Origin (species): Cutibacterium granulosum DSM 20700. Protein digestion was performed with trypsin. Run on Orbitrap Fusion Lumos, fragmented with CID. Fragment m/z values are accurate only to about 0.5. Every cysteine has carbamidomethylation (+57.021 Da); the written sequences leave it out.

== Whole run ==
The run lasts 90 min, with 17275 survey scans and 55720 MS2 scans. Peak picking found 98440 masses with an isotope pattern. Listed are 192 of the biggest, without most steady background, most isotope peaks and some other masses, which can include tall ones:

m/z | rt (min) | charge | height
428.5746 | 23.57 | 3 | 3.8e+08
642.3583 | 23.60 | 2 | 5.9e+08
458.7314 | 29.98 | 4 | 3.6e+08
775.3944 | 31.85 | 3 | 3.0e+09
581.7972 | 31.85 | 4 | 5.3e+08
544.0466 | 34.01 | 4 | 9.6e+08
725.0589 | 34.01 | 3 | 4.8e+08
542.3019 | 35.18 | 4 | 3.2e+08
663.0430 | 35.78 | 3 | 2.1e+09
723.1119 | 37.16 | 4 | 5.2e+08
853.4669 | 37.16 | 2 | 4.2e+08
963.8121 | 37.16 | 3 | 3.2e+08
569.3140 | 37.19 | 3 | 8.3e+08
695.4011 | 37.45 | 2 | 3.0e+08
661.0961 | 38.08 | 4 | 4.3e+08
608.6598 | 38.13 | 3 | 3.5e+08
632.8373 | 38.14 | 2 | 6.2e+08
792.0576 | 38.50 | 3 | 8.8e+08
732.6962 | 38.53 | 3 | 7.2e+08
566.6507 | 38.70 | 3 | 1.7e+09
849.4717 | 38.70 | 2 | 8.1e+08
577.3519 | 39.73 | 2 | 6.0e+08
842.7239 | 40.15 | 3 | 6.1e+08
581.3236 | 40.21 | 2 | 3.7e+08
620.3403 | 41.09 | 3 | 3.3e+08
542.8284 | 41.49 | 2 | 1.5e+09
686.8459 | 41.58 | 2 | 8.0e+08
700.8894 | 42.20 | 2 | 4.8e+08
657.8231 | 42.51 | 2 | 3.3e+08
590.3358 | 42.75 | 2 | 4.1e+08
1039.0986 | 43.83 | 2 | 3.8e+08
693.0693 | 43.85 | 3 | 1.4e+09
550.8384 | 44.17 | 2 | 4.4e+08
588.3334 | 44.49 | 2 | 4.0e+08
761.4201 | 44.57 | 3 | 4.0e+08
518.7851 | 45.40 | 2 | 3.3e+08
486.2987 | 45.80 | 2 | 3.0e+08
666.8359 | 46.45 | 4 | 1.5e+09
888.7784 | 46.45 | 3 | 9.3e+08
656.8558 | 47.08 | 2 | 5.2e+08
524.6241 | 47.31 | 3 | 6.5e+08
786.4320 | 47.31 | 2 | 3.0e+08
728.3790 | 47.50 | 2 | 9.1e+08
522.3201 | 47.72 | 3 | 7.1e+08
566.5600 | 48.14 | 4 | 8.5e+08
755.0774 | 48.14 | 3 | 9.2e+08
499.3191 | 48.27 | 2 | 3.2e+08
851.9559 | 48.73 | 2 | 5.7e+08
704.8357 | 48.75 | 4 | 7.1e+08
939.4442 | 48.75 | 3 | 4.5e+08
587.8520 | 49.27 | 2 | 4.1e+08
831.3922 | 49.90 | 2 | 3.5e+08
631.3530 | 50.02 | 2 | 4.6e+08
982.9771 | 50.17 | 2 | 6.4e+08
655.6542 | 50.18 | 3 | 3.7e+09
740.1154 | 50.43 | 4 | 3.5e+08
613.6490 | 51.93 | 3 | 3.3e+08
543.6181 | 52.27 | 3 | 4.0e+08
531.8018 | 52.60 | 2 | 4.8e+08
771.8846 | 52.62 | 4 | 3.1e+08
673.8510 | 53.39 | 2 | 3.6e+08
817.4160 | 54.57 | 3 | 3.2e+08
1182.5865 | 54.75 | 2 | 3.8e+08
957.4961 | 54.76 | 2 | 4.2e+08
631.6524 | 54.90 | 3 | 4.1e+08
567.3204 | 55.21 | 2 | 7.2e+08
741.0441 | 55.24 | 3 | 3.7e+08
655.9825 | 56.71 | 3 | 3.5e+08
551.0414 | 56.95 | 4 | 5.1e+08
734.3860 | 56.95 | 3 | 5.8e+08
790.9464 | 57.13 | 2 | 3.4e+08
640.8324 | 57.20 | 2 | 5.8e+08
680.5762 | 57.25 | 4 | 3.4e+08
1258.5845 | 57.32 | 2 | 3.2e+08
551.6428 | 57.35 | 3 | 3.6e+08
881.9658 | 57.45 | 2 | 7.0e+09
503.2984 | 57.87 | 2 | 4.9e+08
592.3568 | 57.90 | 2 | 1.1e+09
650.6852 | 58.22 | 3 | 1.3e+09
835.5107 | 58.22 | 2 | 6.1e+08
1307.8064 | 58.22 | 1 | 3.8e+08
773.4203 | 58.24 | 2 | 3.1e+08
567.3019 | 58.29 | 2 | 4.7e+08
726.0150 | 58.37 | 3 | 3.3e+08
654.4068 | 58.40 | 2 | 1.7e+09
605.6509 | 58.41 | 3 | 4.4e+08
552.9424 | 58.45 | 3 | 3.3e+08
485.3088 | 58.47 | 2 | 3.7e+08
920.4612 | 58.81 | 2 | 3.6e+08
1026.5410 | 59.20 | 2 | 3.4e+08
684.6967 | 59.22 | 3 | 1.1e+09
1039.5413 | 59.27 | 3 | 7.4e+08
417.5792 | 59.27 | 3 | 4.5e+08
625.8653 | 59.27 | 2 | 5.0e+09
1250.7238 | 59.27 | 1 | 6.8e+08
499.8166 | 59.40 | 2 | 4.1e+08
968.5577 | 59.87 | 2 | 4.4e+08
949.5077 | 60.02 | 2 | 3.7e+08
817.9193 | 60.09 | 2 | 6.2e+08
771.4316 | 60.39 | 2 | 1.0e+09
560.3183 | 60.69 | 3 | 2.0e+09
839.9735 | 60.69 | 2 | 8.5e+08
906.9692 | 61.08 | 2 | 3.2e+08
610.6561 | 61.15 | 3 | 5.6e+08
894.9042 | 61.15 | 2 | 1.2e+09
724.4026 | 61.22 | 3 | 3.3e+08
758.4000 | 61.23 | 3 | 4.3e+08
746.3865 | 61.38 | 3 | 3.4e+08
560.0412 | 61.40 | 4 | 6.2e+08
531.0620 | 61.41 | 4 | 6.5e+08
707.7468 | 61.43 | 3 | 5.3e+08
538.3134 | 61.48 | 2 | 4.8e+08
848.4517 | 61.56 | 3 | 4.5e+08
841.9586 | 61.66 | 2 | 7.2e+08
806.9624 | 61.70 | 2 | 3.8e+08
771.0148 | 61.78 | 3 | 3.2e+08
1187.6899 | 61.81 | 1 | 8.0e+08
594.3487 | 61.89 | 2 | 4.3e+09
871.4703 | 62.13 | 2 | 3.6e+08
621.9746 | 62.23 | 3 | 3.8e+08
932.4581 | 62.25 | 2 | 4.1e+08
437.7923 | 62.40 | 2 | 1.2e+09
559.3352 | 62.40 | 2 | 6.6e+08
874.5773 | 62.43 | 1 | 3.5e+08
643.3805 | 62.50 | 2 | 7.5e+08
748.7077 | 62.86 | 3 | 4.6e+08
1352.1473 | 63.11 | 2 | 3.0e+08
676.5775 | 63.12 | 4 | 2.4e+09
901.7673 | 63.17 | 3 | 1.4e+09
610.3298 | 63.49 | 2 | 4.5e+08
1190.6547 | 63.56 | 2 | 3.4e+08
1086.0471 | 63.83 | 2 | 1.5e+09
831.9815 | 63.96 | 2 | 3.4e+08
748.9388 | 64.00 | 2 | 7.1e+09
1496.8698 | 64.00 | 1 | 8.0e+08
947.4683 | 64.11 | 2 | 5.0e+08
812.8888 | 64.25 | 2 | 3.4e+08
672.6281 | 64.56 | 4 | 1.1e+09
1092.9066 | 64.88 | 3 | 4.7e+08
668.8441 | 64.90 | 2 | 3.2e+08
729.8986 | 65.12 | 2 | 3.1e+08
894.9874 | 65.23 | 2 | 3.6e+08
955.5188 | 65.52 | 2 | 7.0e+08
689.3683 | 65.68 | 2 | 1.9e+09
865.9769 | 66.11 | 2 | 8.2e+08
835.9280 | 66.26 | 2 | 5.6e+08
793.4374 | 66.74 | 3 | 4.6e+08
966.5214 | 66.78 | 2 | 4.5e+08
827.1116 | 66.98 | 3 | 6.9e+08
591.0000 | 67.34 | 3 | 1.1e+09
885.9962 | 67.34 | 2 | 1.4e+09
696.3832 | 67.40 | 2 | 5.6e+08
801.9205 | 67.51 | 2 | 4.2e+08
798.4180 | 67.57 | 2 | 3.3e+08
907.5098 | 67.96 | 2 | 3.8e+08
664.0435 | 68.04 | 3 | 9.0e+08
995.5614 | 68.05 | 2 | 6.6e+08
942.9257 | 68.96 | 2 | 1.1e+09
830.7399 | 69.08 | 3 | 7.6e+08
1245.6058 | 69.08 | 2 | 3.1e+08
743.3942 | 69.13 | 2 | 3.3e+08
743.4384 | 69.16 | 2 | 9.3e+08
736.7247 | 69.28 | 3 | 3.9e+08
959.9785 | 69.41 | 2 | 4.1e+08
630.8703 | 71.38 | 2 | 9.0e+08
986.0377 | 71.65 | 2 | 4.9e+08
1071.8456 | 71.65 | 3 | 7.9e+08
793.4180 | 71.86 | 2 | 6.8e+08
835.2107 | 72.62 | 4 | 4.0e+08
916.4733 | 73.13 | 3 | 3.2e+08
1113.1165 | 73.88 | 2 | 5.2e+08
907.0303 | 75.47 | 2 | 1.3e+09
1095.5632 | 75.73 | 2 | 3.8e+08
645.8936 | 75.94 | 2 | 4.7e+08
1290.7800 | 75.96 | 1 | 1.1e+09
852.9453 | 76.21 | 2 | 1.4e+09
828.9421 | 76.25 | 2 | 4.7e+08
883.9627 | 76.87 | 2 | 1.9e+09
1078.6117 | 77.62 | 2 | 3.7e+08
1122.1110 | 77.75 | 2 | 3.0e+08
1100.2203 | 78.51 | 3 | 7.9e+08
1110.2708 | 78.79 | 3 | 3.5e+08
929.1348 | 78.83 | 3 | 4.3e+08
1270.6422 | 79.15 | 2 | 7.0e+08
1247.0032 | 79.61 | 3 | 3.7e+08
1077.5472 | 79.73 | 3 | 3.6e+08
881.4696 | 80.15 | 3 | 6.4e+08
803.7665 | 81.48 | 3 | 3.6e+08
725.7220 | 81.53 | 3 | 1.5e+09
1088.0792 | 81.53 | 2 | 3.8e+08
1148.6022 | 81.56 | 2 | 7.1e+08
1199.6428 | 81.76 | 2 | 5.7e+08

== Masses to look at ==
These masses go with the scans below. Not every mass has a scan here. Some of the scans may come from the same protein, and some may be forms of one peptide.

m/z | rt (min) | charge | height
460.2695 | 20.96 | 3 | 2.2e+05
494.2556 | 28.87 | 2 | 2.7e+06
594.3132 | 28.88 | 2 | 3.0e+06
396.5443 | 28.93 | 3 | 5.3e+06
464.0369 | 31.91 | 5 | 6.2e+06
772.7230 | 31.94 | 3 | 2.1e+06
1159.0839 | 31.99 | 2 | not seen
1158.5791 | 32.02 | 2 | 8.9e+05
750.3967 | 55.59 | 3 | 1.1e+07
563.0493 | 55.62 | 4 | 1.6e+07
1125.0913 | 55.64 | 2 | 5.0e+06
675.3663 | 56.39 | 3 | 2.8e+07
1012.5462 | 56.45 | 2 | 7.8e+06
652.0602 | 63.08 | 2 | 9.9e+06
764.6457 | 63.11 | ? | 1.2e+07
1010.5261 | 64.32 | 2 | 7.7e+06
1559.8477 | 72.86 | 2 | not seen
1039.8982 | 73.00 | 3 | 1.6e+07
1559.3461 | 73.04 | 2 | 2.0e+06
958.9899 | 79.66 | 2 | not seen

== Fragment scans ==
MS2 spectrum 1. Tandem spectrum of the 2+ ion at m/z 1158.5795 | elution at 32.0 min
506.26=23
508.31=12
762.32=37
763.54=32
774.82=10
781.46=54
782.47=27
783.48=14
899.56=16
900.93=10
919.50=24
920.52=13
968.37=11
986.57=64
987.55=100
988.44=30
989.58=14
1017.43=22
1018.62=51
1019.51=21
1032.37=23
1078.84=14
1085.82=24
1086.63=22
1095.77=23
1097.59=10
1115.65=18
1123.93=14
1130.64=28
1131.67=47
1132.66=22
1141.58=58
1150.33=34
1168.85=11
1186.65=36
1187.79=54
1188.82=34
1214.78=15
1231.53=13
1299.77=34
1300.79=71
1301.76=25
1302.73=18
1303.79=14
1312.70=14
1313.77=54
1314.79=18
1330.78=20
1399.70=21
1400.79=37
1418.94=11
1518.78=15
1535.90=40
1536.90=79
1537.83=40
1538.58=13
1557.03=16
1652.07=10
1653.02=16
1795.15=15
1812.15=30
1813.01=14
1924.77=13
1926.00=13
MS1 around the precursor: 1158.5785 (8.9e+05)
Leading candidate: AAIHLCDHVITVSHSSANDIR (highly likely)
Identified fragments:
762.32  y7
899.56  y8
986.57  y9
1186.65  y11
1299.77  y12
1535.90  y14
506.26  b5
781.46  b7
1017.43  b9
1130.64  b10
1330.78  b12
1518.78  y14-NH3
1312.70  b12-H2O
1399.70  b13-H2O
1536.90  b14-H2O
782.47  b7 isotope
1537.83  b14-H2O isotope

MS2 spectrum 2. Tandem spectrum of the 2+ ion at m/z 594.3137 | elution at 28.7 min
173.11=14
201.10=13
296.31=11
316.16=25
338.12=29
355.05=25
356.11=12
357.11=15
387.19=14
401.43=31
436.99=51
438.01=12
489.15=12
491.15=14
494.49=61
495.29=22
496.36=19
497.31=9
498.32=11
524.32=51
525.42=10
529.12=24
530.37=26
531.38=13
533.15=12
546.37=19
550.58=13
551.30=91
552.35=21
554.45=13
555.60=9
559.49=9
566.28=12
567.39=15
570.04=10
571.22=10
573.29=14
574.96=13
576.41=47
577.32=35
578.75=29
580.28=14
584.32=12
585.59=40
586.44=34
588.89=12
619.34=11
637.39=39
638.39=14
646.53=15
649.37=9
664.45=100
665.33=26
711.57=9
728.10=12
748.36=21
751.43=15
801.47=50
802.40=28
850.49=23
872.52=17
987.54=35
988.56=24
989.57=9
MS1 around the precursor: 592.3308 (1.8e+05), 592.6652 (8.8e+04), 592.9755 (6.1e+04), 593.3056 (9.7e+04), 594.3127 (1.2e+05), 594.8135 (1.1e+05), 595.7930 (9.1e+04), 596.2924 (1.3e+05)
Leading candidate: SIDAHINVYR (almost certain)
Identified fragments:
338.12  y2
551.30  y4
664.45  y5
801.47  y6
401.43  y6²⁺
872.52  y7
436.99  y7²⁺
987.54  y8
494.49  y8²⁺
201.10  b2
316.16  b3
387.19  b4
524.32  b5
637.39  b6
751.43  b7
850.49  b8
619.34  b6-H2O
173.11  a2
585.59  prec-H2O²⁺
525.42  b5 isotope
552.35  y4 isotope
638.39  b6 isotope
665.33  y5 isotope
802.40  y6 isotope
988.56  y8 isotope

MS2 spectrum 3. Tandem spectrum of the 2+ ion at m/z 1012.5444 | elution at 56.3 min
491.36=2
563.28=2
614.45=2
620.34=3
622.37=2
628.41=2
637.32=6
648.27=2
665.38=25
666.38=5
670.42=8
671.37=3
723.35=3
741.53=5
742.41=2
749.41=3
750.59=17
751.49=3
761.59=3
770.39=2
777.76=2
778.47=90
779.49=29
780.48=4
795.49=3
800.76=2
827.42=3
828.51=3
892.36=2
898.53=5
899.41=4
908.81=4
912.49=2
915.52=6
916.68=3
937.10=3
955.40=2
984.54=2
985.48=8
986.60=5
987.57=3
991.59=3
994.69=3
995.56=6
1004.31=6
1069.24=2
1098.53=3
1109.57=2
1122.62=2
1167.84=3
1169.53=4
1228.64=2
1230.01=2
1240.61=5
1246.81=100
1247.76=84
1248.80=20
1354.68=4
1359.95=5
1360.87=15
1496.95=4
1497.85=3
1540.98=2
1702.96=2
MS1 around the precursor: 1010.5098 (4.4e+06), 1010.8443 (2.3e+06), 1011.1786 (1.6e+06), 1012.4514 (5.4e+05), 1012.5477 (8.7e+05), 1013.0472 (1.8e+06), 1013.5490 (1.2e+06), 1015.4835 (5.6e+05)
Leading candidate: GVEIEHIPYASSAPLTALR (highly likely)
Identified fragments:
670.42  y6
741.53  y7
828.51  y8
915.52  y9
1246.81  y12
1359.95  y13
1496.95  y14
665.38  b6
778.47  b7
1109.57  b10
1354.68  b13
898.53  y9-NH3
1228.64  y12-H2O
637.32  a6
750.59  a7
666.38  b6 isotope
671.37  y6 isotope
742.41  y7 isotope
779.49  b7 isotope
899.41  y9-NH3 isotope
916.68  y9 isotope
1247.76  y12 isotope
1497.85  y14 isotope

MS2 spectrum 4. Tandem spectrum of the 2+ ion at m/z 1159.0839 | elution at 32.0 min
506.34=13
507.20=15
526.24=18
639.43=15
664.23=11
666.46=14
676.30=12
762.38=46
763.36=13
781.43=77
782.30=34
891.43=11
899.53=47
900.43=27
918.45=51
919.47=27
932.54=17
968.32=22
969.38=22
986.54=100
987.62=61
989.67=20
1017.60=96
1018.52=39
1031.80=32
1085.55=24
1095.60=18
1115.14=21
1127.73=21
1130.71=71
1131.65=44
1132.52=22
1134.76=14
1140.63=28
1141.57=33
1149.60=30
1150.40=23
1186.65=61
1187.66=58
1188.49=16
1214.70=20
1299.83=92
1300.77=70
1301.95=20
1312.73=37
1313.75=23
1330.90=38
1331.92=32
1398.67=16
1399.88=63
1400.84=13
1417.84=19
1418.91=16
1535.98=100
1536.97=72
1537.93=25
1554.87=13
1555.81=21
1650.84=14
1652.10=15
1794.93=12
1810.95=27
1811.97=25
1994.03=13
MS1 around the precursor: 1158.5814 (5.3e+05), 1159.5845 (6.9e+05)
Leading candidate: AAIHLCDHVITVSHSSANDIR picked at isotope +1 (almost certain)
Identified fragments:
762.38  y7
899.53  y8
986.54  y9
1085.55  y10
1186.65  y11
1299.83  y12
1535.98  y14
1650.84  y15
1810.95  y16
506.34  b5
666.46  b6
781.43  b7
918.45  b8
1017.60  b9
1130.71  b10
1330.90  b12
1417.84  b13
1554.87  b14
1312.73  b12-H2O
1399.88  b13-H2O
989.67  a9
1149.60  prec-H2O²⁺
782.30  b7 isotope
919.47  b8 isotope
987.62  y9 isotope
1018.52  b9 isotope
1131.65  b10 isotope
1300.77  y12 isotope
1313.75  b12-H2O isotope
1331.92  b12 isotope
1400.84  b13-H2O isotope
1418.91  b13 isotope
1536.97  y14 isotope
1811.97  y16 isotope

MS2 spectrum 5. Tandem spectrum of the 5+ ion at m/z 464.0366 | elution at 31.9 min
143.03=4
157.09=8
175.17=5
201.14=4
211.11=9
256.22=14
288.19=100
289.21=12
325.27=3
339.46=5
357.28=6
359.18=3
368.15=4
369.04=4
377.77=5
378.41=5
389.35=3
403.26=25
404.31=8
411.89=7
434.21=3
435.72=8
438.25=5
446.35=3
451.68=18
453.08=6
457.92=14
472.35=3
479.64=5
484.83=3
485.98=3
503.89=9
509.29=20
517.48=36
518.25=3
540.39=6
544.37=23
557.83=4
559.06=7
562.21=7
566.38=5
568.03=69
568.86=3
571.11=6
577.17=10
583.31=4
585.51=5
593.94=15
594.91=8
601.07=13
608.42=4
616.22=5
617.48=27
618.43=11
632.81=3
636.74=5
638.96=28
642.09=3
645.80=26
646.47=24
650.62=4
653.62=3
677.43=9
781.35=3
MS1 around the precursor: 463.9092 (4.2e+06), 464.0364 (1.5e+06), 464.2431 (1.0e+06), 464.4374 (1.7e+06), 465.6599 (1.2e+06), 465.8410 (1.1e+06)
Leading candidate: AAIHLCDHVITVSHSSANDIR (almost certain)
Identified fragments:
175.17  y1
288.19  y2
403.26  y3
517.48  y4
593.94  y11²⁺
143.03  b2
256.22  b3
781.35  b7
509.29  b9²⁺
577.17  b16³⁺
638.96  b18³⁺
157.09  y1-H2O
404.31  y3 isotope

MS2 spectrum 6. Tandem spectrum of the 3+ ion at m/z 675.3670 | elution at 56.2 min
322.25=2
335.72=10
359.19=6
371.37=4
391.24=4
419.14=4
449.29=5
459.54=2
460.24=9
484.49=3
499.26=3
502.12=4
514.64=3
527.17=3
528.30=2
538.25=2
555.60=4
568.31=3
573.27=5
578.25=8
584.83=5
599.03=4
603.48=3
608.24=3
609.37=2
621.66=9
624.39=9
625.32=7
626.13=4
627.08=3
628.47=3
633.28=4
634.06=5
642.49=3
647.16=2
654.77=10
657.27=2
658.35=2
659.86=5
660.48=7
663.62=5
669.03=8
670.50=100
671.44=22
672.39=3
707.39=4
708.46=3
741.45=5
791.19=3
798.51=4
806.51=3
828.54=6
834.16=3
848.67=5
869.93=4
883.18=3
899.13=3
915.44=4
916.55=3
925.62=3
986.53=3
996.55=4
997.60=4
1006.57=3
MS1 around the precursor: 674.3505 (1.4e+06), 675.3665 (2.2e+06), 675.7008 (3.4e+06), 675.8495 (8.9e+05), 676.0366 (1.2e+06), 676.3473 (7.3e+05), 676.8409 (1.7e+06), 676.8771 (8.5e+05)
Same neutral mass as scan 3, at another charge and at about the same time. The peaks in common include that scan's y6, y7, y8 and y9.
Leading candidate: GVEIEHIPYASSAPLTALR (almost certain)
Identified fragments:
359.19  y3
460.24  y4
573.27  y5
670.50  y6
335.72  y6²⁺
741.45  y7
828.54  y8
915.44  y9
986.53  y10
869.93  y16²⁺
669.03  b13-H2O²⁺
671.44  y6 isotope

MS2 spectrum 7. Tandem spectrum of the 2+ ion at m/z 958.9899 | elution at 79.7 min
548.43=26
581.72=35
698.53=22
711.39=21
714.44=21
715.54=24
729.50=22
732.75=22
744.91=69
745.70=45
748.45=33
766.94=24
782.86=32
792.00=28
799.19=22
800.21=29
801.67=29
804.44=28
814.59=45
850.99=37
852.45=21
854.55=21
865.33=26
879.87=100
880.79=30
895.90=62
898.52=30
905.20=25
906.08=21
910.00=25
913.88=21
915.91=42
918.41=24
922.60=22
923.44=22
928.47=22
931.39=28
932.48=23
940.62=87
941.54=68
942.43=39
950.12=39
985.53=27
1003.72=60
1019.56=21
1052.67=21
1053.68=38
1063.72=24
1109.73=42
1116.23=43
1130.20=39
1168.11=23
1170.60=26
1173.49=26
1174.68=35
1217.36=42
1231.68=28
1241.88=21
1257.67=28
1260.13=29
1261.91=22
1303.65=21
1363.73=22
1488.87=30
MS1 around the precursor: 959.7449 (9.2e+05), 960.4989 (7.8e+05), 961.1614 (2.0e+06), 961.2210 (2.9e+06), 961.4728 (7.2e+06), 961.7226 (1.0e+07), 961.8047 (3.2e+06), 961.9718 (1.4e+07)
Leading candidate: RGRDDAGQFLAEGAQAVR (about even)
Identified fragments:
801.67  y8
852.45  y16²⁺
711.39  b7-NH3
985.53  b9-H2O
1170.60  b11-NH3
950.12  prec-H2O²⁺

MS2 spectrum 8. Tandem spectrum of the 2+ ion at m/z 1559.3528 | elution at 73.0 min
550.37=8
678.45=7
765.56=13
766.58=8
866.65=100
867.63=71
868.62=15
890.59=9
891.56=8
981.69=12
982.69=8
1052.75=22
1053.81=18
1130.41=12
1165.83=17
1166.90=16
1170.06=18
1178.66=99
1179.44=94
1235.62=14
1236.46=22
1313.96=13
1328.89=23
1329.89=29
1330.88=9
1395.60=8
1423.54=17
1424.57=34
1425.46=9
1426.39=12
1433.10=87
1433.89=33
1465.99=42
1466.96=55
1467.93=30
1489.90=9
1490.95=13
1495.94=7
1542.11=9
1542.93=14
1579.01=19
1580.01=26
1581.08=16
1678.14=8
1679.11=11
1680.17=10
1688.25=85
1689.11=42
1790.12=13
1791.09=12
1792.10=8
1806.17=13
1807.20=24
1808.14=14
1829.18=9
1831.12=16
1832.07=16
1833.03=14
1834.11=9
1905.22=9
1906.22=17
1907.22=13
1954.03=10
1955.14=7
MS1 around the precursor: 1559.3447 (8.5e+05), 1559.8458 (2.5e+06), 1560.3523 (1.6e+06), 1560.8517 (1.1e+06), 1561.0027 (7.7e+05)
Leading candidate: ESLYGVNPPQQVQVIHYIADTGPLLPLR (highly likely)
Identified fragments:
765.56  y7
866.65  y8
981.69  y9
1052.75  y10
1165.83  y11
1328.89  y12
1465.99  y13
1579.01  y14
1678.14  y15
1806.17  y16
1905.22  y17
1178.66  y21²⁺
550.37  b5
1790.12  b16
766.58  y7 isotope
867.63  y8 isotope
982.69  y9 isotope
1053.81  y10 isotope
1166.90  y11 isotope
1791.09  b16 isotope

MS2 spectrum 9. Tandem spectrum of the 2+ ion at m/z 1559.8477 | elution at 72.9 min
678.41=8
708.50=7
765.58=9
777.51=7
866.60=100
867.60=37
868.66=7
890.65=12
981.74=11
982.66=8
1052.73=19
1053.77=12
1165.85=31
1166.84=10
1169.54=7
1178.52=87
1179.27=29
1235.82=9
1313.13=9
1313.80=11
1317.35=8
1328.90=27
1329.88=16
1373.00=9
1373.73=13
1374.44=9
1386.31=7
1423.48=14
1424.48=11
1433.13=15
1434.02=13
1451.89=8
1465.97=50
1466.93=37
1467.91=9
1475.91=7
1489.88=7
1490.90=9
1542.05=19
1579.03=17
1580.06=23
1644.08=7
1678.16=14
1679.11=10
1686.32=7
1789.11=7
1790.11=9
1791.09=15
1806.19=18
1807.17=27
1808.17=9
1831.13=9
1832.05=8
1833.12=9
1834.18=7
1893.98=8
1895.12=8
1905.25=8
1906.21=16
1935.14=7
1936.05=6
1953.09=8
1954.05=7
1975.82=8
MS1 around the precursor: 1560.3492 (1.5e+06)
Compared with scan 8, this peptide measures about 0.99 Da heavier. Recurring here: scan 8's y8, y9, y10, y11, y12, y13, y14 and y15.
Leading candidate: ESLYGVNPPQQVQ(deam)VIHYIADTGPLLPLR (about even); ESLYGVN(deam)PPQQVQVIHYIADTGPLLPLR (less likely); ESLYGVNPPQ(deam)QVQVIHYIADTGPLLPLR (less likely); ESLYGVNPPQQVQVIHYIADTGPLLPLR picked at isotope +1 (less likely)
Deamidation and a 13C precursor both add about 1 Da.
Identified fragments for the leading candidate:
708.50  y6
765.58  y7
866.60  y8
981.74  y9
1052.73  y10
1165.85  y11
1328.90  y12
1465.97  y13
1579.03  y14
1678.16  y15
1807.17  y16
1906.21  y17
1235.82  y22²⁺
1313.80  y24²⁺
1451.89  y26²⁺
1791.09  b16
1789.11  y16-H2O
1790.11  y16-NH3
1386.31  y25-H2O²⁺
867.60  y8 isotope
982.66  y9 isotope
1053.77  y10 isotope
1166.84  y11 isotope
1329.88  y12 isotope
1466.93  y13 isotope
1679.11  y15 isotope
1808.17  y16 isotope

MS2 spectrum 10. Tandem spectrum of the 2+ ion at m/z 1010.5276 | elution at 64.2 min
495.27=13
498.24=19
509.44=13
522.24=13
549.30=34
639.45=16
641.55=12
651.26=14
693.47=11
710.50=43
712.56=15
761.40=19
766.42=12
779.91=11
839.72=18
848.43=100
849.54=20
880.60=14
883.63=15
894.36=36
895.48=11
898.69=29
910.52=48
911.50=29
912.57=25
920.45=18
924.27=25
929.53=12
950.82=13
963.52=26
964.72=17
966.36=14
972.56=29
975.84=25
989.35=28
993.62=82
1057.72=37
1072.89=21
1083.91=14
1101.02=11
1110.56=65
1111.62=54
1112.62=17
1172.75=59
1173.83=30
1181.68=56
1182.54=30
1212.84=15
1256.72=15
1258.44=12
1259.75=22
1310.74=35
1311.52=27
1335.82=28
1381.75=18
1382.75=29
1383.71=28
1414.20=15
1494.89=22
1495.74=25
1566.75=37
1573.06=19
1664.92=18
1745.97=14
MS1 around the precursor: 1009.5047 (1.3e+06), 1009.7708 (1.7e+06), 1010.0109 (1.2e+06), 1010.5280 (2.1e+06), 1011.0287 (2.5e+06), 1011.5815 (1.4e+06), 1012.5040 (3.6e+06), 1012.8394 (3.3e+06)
Leading candidate: KNLVALAEAFDSPDLTGMK (almost certain)
Identified fragments:
549.30  y5
761.40  y7
848.43  y8
963.52  y9
1110.56  y10
1181.68  y11
1310.74  y12
1381.75  y13
1494.89  y14
1664.92  y16
639.45  b6
710.50  b7
839.72  b8
910.52  b9
1057.72  b10
1172.75  b11
1259.75  b12
509.44  b5-NH3
693.47  b7-NH3
1566.75  b15-H2O
849.54  y8 isotope
911.50  b9 isotope
964.72  y9 isotope
1111.62  y10 isotope
1173.83  b11 isotope
1182.54  y11 isotope
1495.74  y14 isotope

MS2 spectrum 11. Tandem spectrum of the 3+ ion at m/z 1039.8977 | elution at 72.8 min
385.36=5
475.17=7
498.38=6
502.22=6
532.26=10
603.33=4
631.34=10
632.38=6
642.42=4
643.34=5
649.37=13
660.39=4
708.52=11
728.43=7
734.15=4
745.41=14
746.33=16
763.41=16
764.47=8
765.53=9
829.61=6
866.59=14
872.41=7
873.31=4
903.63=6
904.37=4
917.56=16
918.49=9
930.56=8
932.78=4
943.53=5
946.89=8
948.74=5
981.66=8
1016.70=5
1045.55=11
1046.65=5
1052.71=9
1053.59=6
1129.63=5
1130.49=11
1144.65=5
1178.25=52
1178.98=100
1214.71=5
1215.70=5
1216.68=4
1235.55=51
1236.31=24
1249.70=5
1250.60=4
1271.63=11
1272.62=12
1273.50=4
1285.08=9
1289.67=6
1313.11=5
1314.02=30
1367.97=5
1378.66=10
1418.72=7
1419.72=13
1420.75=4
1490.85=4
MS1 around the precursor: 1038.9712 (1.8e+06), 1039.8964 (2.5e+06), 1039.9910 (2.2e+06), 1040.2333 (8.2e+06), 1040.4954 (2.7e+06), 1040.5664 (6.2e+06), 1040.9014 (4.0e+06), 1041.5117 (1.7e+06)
Same neutral mass as scan 8, at another charge and at about the same time. Shared peaks include scan 8's y7, y8, y9, y10 and y21²⁺.
Leading candidate: ESLYGVNPPQQVQVIHYIADTGPLLPLR (highly likely)
Identified fragments:
385.36  y3
498.38  y4
708.52  y6
765.53  y7
866.59  y8
981.66  y9
1052.71  y10
903.63  y16²⁺
1129.63  y20²⁺
1178.25  y21²⁺
1235.55  y22²⁺
1285.08  y23²⁺
649.37  b6
763.41  b7
475.17  b4-H2O
532.26  b5-H2O
631.34  b6-H2O
745.41  b7-H2O
746.33  b7-NH3
764.47  b7 isotope
1053.59  y10 isotope

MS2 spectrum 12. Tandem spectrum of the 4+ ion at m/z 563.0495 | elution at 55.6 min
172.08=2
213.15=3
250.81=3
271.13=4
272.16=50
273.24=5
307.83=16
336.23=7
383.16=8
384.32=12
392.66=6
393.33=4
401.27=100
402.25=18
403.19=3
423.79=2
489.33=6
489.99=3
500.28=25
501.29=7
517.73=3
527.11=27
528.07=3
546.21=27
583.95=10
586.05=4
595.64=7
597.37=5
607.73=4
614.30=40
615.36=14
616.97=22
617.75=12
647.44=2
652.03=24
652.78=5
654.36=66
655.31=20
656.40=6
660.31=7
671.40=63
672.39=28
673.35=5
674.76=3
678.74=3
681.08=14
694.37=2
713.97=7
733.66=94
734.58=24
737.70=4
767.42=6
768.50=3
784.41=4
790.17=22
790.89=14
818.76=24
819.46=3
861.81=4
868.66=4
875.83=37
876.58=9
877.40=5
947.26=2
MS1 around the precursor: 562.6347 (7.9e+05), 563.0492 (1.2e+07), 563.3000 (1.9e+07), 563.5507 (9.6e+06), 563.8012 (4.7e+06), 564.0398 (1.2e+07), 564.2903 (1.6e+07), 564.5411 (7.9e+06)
Leading candidate: LSHLEHEPFVLYLGNVEPR (almost certain)
Identified fragments:
272.16  y2
401.27  y3
500.28  y4
614.30  y5
307.83  y5²⁺
671.40  y6
784.41  y7
423.79  b7²⁺
652.03  b11²⁺
733.66  b12²⁺
790.17  b13²⁺
527.11  b13³⁺
818.76  b14²⁺
875.83  b15²⁺
583.95  b15³⁺
616.97  b16³⁺
383.16  y3-H2O
546.21  b14³⁺ or b9²⁺
654.36  y11²⁺ or y6-NH3
402.25  y3 isotope
501.29  y4 isotope
615.36  y5 isotope
672.39  y6 isotope

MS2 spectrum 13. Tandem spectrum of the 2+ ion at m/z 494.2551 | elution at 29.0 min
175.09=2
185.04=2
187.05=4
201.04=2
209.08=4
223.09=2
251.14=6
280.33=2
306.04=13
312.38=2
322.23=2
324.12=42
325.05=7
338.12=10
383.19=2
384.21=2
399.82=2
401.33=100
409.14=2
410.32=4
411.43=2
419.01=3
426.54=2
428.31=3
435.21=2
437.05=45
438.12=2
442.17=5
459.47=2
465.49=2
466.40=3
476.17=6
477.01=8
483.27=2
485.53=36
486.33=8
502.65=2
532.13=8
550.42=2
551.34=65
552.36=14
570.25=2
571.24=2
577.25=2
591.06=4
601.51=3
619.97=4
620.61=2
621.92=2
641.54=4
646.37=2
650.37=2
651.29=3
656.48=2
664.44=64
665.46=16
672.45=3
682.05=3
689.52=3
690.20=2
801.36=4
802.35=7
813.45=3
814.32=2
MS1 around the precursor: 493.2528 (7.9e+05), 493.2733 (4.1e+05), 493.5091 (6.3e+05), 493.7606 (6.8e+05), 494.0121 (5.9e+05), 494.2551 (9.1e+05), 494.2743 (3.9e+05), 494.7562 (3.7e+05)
Compared with scan 2, the neutral mass is about 200.12 Da lighter. Recurring here: scan 2's y2, y4, y5, y6 and y6²⁺. Moved by the same mass: that scan's b4 to 187.05 (b2 here), b5 to 324.12 (b3 here), b8 to 650.37 (b6 here).
Leading candidate: DAHINVYR (almost certain)
Identified fragments:
175.09  y1
338.12  y2
551.34  y4
664.44  y5
801.36  y6
401.33  y6²⁺
187.05  b2
324.12  b3
650.37  b6
813.45  b7
306.04  b3-H2O
485.53  prec-H2O²⁺
552.36  y4 isotope
665.46  y5 isotope
814.32  b7 isotope

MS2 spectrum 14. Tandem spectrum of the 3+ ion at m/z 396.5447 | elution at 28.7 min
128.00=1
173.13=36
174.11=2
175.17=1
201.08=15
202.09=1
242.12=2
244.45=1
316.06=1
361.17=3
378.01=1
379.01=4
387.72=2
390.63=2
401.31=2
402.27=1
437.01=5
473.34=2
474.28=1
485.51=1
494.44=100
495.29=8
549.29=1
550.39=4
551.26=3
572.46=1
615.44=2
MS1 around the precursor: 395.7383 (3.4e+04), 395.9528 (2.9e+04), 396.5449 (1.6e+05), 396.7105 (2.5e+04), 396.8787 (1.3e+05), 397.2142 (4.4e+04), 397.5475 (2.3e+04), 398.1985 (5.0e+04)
Leading candidate: SIDAHINVYR (almost certain)
Identified fragments:
494.44  y8²⁺
201.08  b2
173.13  a2

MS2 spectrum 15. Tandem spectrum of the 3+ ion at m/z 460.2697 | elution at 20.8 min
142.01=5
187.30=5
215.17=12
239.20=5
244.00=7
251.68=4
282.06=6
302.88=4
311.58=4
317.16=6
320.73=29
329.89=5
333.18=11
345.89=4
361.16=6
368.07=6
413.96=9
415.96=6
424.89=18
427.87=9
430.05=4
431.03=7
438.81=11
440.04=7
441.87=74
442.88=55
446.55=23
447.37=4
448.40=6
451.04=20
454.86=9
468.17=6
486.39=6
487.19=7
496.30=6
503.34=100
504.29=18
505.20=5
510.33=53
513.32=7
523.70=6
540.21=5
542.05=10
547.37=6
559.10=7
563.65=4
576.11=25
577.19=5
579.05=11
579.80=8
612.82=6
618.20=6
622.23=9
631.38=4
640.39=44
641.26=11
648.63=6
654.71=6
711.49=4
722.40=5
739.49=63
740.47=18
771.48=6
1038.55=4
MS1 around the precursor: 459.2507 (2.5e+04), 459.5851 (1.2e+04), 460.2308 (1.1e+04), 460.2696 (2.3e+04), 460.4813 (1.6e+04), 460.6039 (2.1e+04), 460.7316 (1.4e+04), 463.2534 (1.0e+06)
Leading candidate: RPSVVTVHGLASR (almost certain)
Identified fragments:
333.18  y3
503.34  y5
1038.55  y10
438.81  b8²⁺
320.73  y6²⁺ or b6²⁺
640.39  y6 or b6
739.49  y7 or b7
504.29  y5 isotope

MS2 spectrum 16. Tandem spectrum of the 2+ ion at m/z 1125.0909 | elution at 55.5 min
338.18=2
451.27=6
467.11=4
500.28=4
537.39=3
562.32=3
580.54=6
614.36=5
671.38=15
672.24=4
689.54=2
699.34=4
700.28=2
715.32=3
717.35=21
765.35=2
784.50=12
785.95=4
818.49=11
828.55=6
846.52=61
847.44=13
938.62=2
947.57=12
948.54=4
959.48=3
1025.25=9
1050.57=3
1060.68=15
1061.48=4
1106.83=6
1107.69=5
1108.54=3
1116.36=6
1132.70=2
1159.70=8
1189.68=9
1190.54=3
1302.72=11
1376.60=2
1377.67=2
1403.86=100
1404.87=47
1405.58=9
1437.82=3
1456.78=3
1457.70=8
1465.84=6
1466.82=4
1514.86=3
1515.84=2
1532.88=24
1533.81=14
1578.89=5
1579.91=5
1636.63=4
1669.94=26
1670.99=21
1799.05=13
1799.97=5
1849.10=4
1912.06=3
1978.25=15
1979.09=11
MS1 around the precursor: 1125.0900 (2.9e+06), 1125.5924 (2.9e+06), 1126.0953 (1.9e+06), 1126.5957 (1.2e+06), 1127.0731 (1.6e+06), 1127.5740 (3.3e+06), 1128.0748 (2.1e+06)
The same neutral mass as scan 12, at another charge and at about the same time. Recurring here: that scan's y4, y5, y6 and y7.
Leading candidate: LSHLEHEPFVLYLGNVEPR (almost certain)
Identified fragments:
500.28  y4
614.36  y5
671.38  y6
784.50  y7
947.57  y8
1060.68  y9
1159.70  y10
1403.86  y12
1532.88  y13
1669.94  y14
1799.05  y15
1912.06  y16
1025.25  y17²⁺
338.18  b3
451.27  b4
717.35  b6
846.52  b7
1189.68  b10
1302.72  b11
1465.84  b12
1578.89  b13
1849.10  b16
1978.25  b17
1514.86  y13-H2O
562.32  b5-H2O
699.34  b6-H2O
828.55  b7-H2O
689.54  a6
818.49  a7
1437.82  a12
1116.36  prec-H2O²⁺
672.24  y6 isotope
700.28  b6-H2O isotope
847.44  b7 isotope
948.54  y8 isotope
1061.48  y9 isotope
1190.54  b10 isotope
1404.87  y12 isotope
1466.82  b12 isotope
1533.81  y13 isotope
1579.91  b13 isotope
1670.99  y14 isotope
1799.97  y15 isotope
1979.09  b17 isotope

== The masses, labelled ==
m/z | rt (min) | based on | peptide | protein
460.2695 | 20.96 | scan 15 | RPSVVTVHGLASR | Glycosyl transferase family 1 (U1EVH4)
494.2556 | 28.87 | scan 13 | DAHINVYR | Glycosyl transferase family 1 (U1EVH4)
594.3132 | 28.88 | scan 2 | SIDAHINVYR | Glycosyl transferase family 1 (U1EVH4)
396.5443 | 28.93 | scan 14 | SIDAHINVYR | Glycosyl transferase family 1 (U1EVH4)
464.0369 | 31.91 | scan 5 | AAIHLCDHVITVSHSSANDIR | Glycosyl transferase family 1 (U1EVH4)
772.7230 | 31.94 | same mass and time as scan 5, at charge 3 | AAIHLCDHVITVSHSSANDIR | Glycosyl transferase family 1 (U1EVH4)
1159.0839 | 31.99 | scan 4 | AAIHLCDHVITVSHSSANDIR picked at isotope +1 | Glycosyl transferase family 1 (U1EVH4)
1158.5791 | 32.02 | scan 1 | AAIHLCDHVITVSHSSANDIR | Glycosyl transferase family 1 (U1EVH4)
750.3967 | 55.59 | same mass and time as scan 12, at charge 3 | LSHLEHEPFVLYLGNVEPR | Glycosyl transferase family 1 (U1EVH4)
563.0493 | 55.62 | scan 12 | LSHLEHEPFVLYLGNVEPR | Glycosyl transferase family 1 (U1EVH4)
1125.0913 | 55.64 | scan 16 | LSHLEHEPFVLYLGNVEPR | Glycosyl transferase family 1 (U1EVH4)
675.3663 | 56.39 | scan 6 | GVEIEHIPYASSAPLTALR | Glycosyl transferase family 1 (U1EVH4)
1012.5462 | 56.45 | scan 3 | GVEIEHIPYASSAPLTALR | Glycosyl transferase family 1 (U1EVH4)
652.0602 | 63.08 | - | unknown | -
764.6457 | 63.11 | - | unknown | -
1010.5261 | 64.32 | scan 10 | KNLVALAEAFDSPDLTGMK | Glycosyl transferase family 1 (U1EVH4)
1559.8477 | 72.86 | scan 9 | ESLYGVNPPQQVQ(deam)VIHYIADTGPLLPLR (uncertain) | Glycosyl transferase family 1 (U1EVH4)
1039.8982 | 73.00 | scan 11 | ESLYGVNPPQQVQVIHYIADTGPLLPLR | Glycosyl transferase family 1 (U1EVH4)
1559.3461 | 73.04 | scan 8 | ESLYGVNPPQQVQVIHYIADTGPLLPLR | Glycosyl transferase family 1 (U1EVH4)
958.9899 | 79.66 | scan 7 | RGRDDAGQFLAEGAQAVR (uncertain) | RNA methyltransferase, TrmH family protein (U1EUQ5), if the peptide is right

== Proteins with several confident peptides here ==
- Scans 1, 2, 3, 4, 5, 6, 8, 9, 10, 11, 12, 13, 14, 15 and 16: 8 peptides of Glycosyl transferase family 1 (H641_07727, U1EVH4). These scans cover residues 32-91, 111-131, 163-200 and 327-336 of its 340 residues.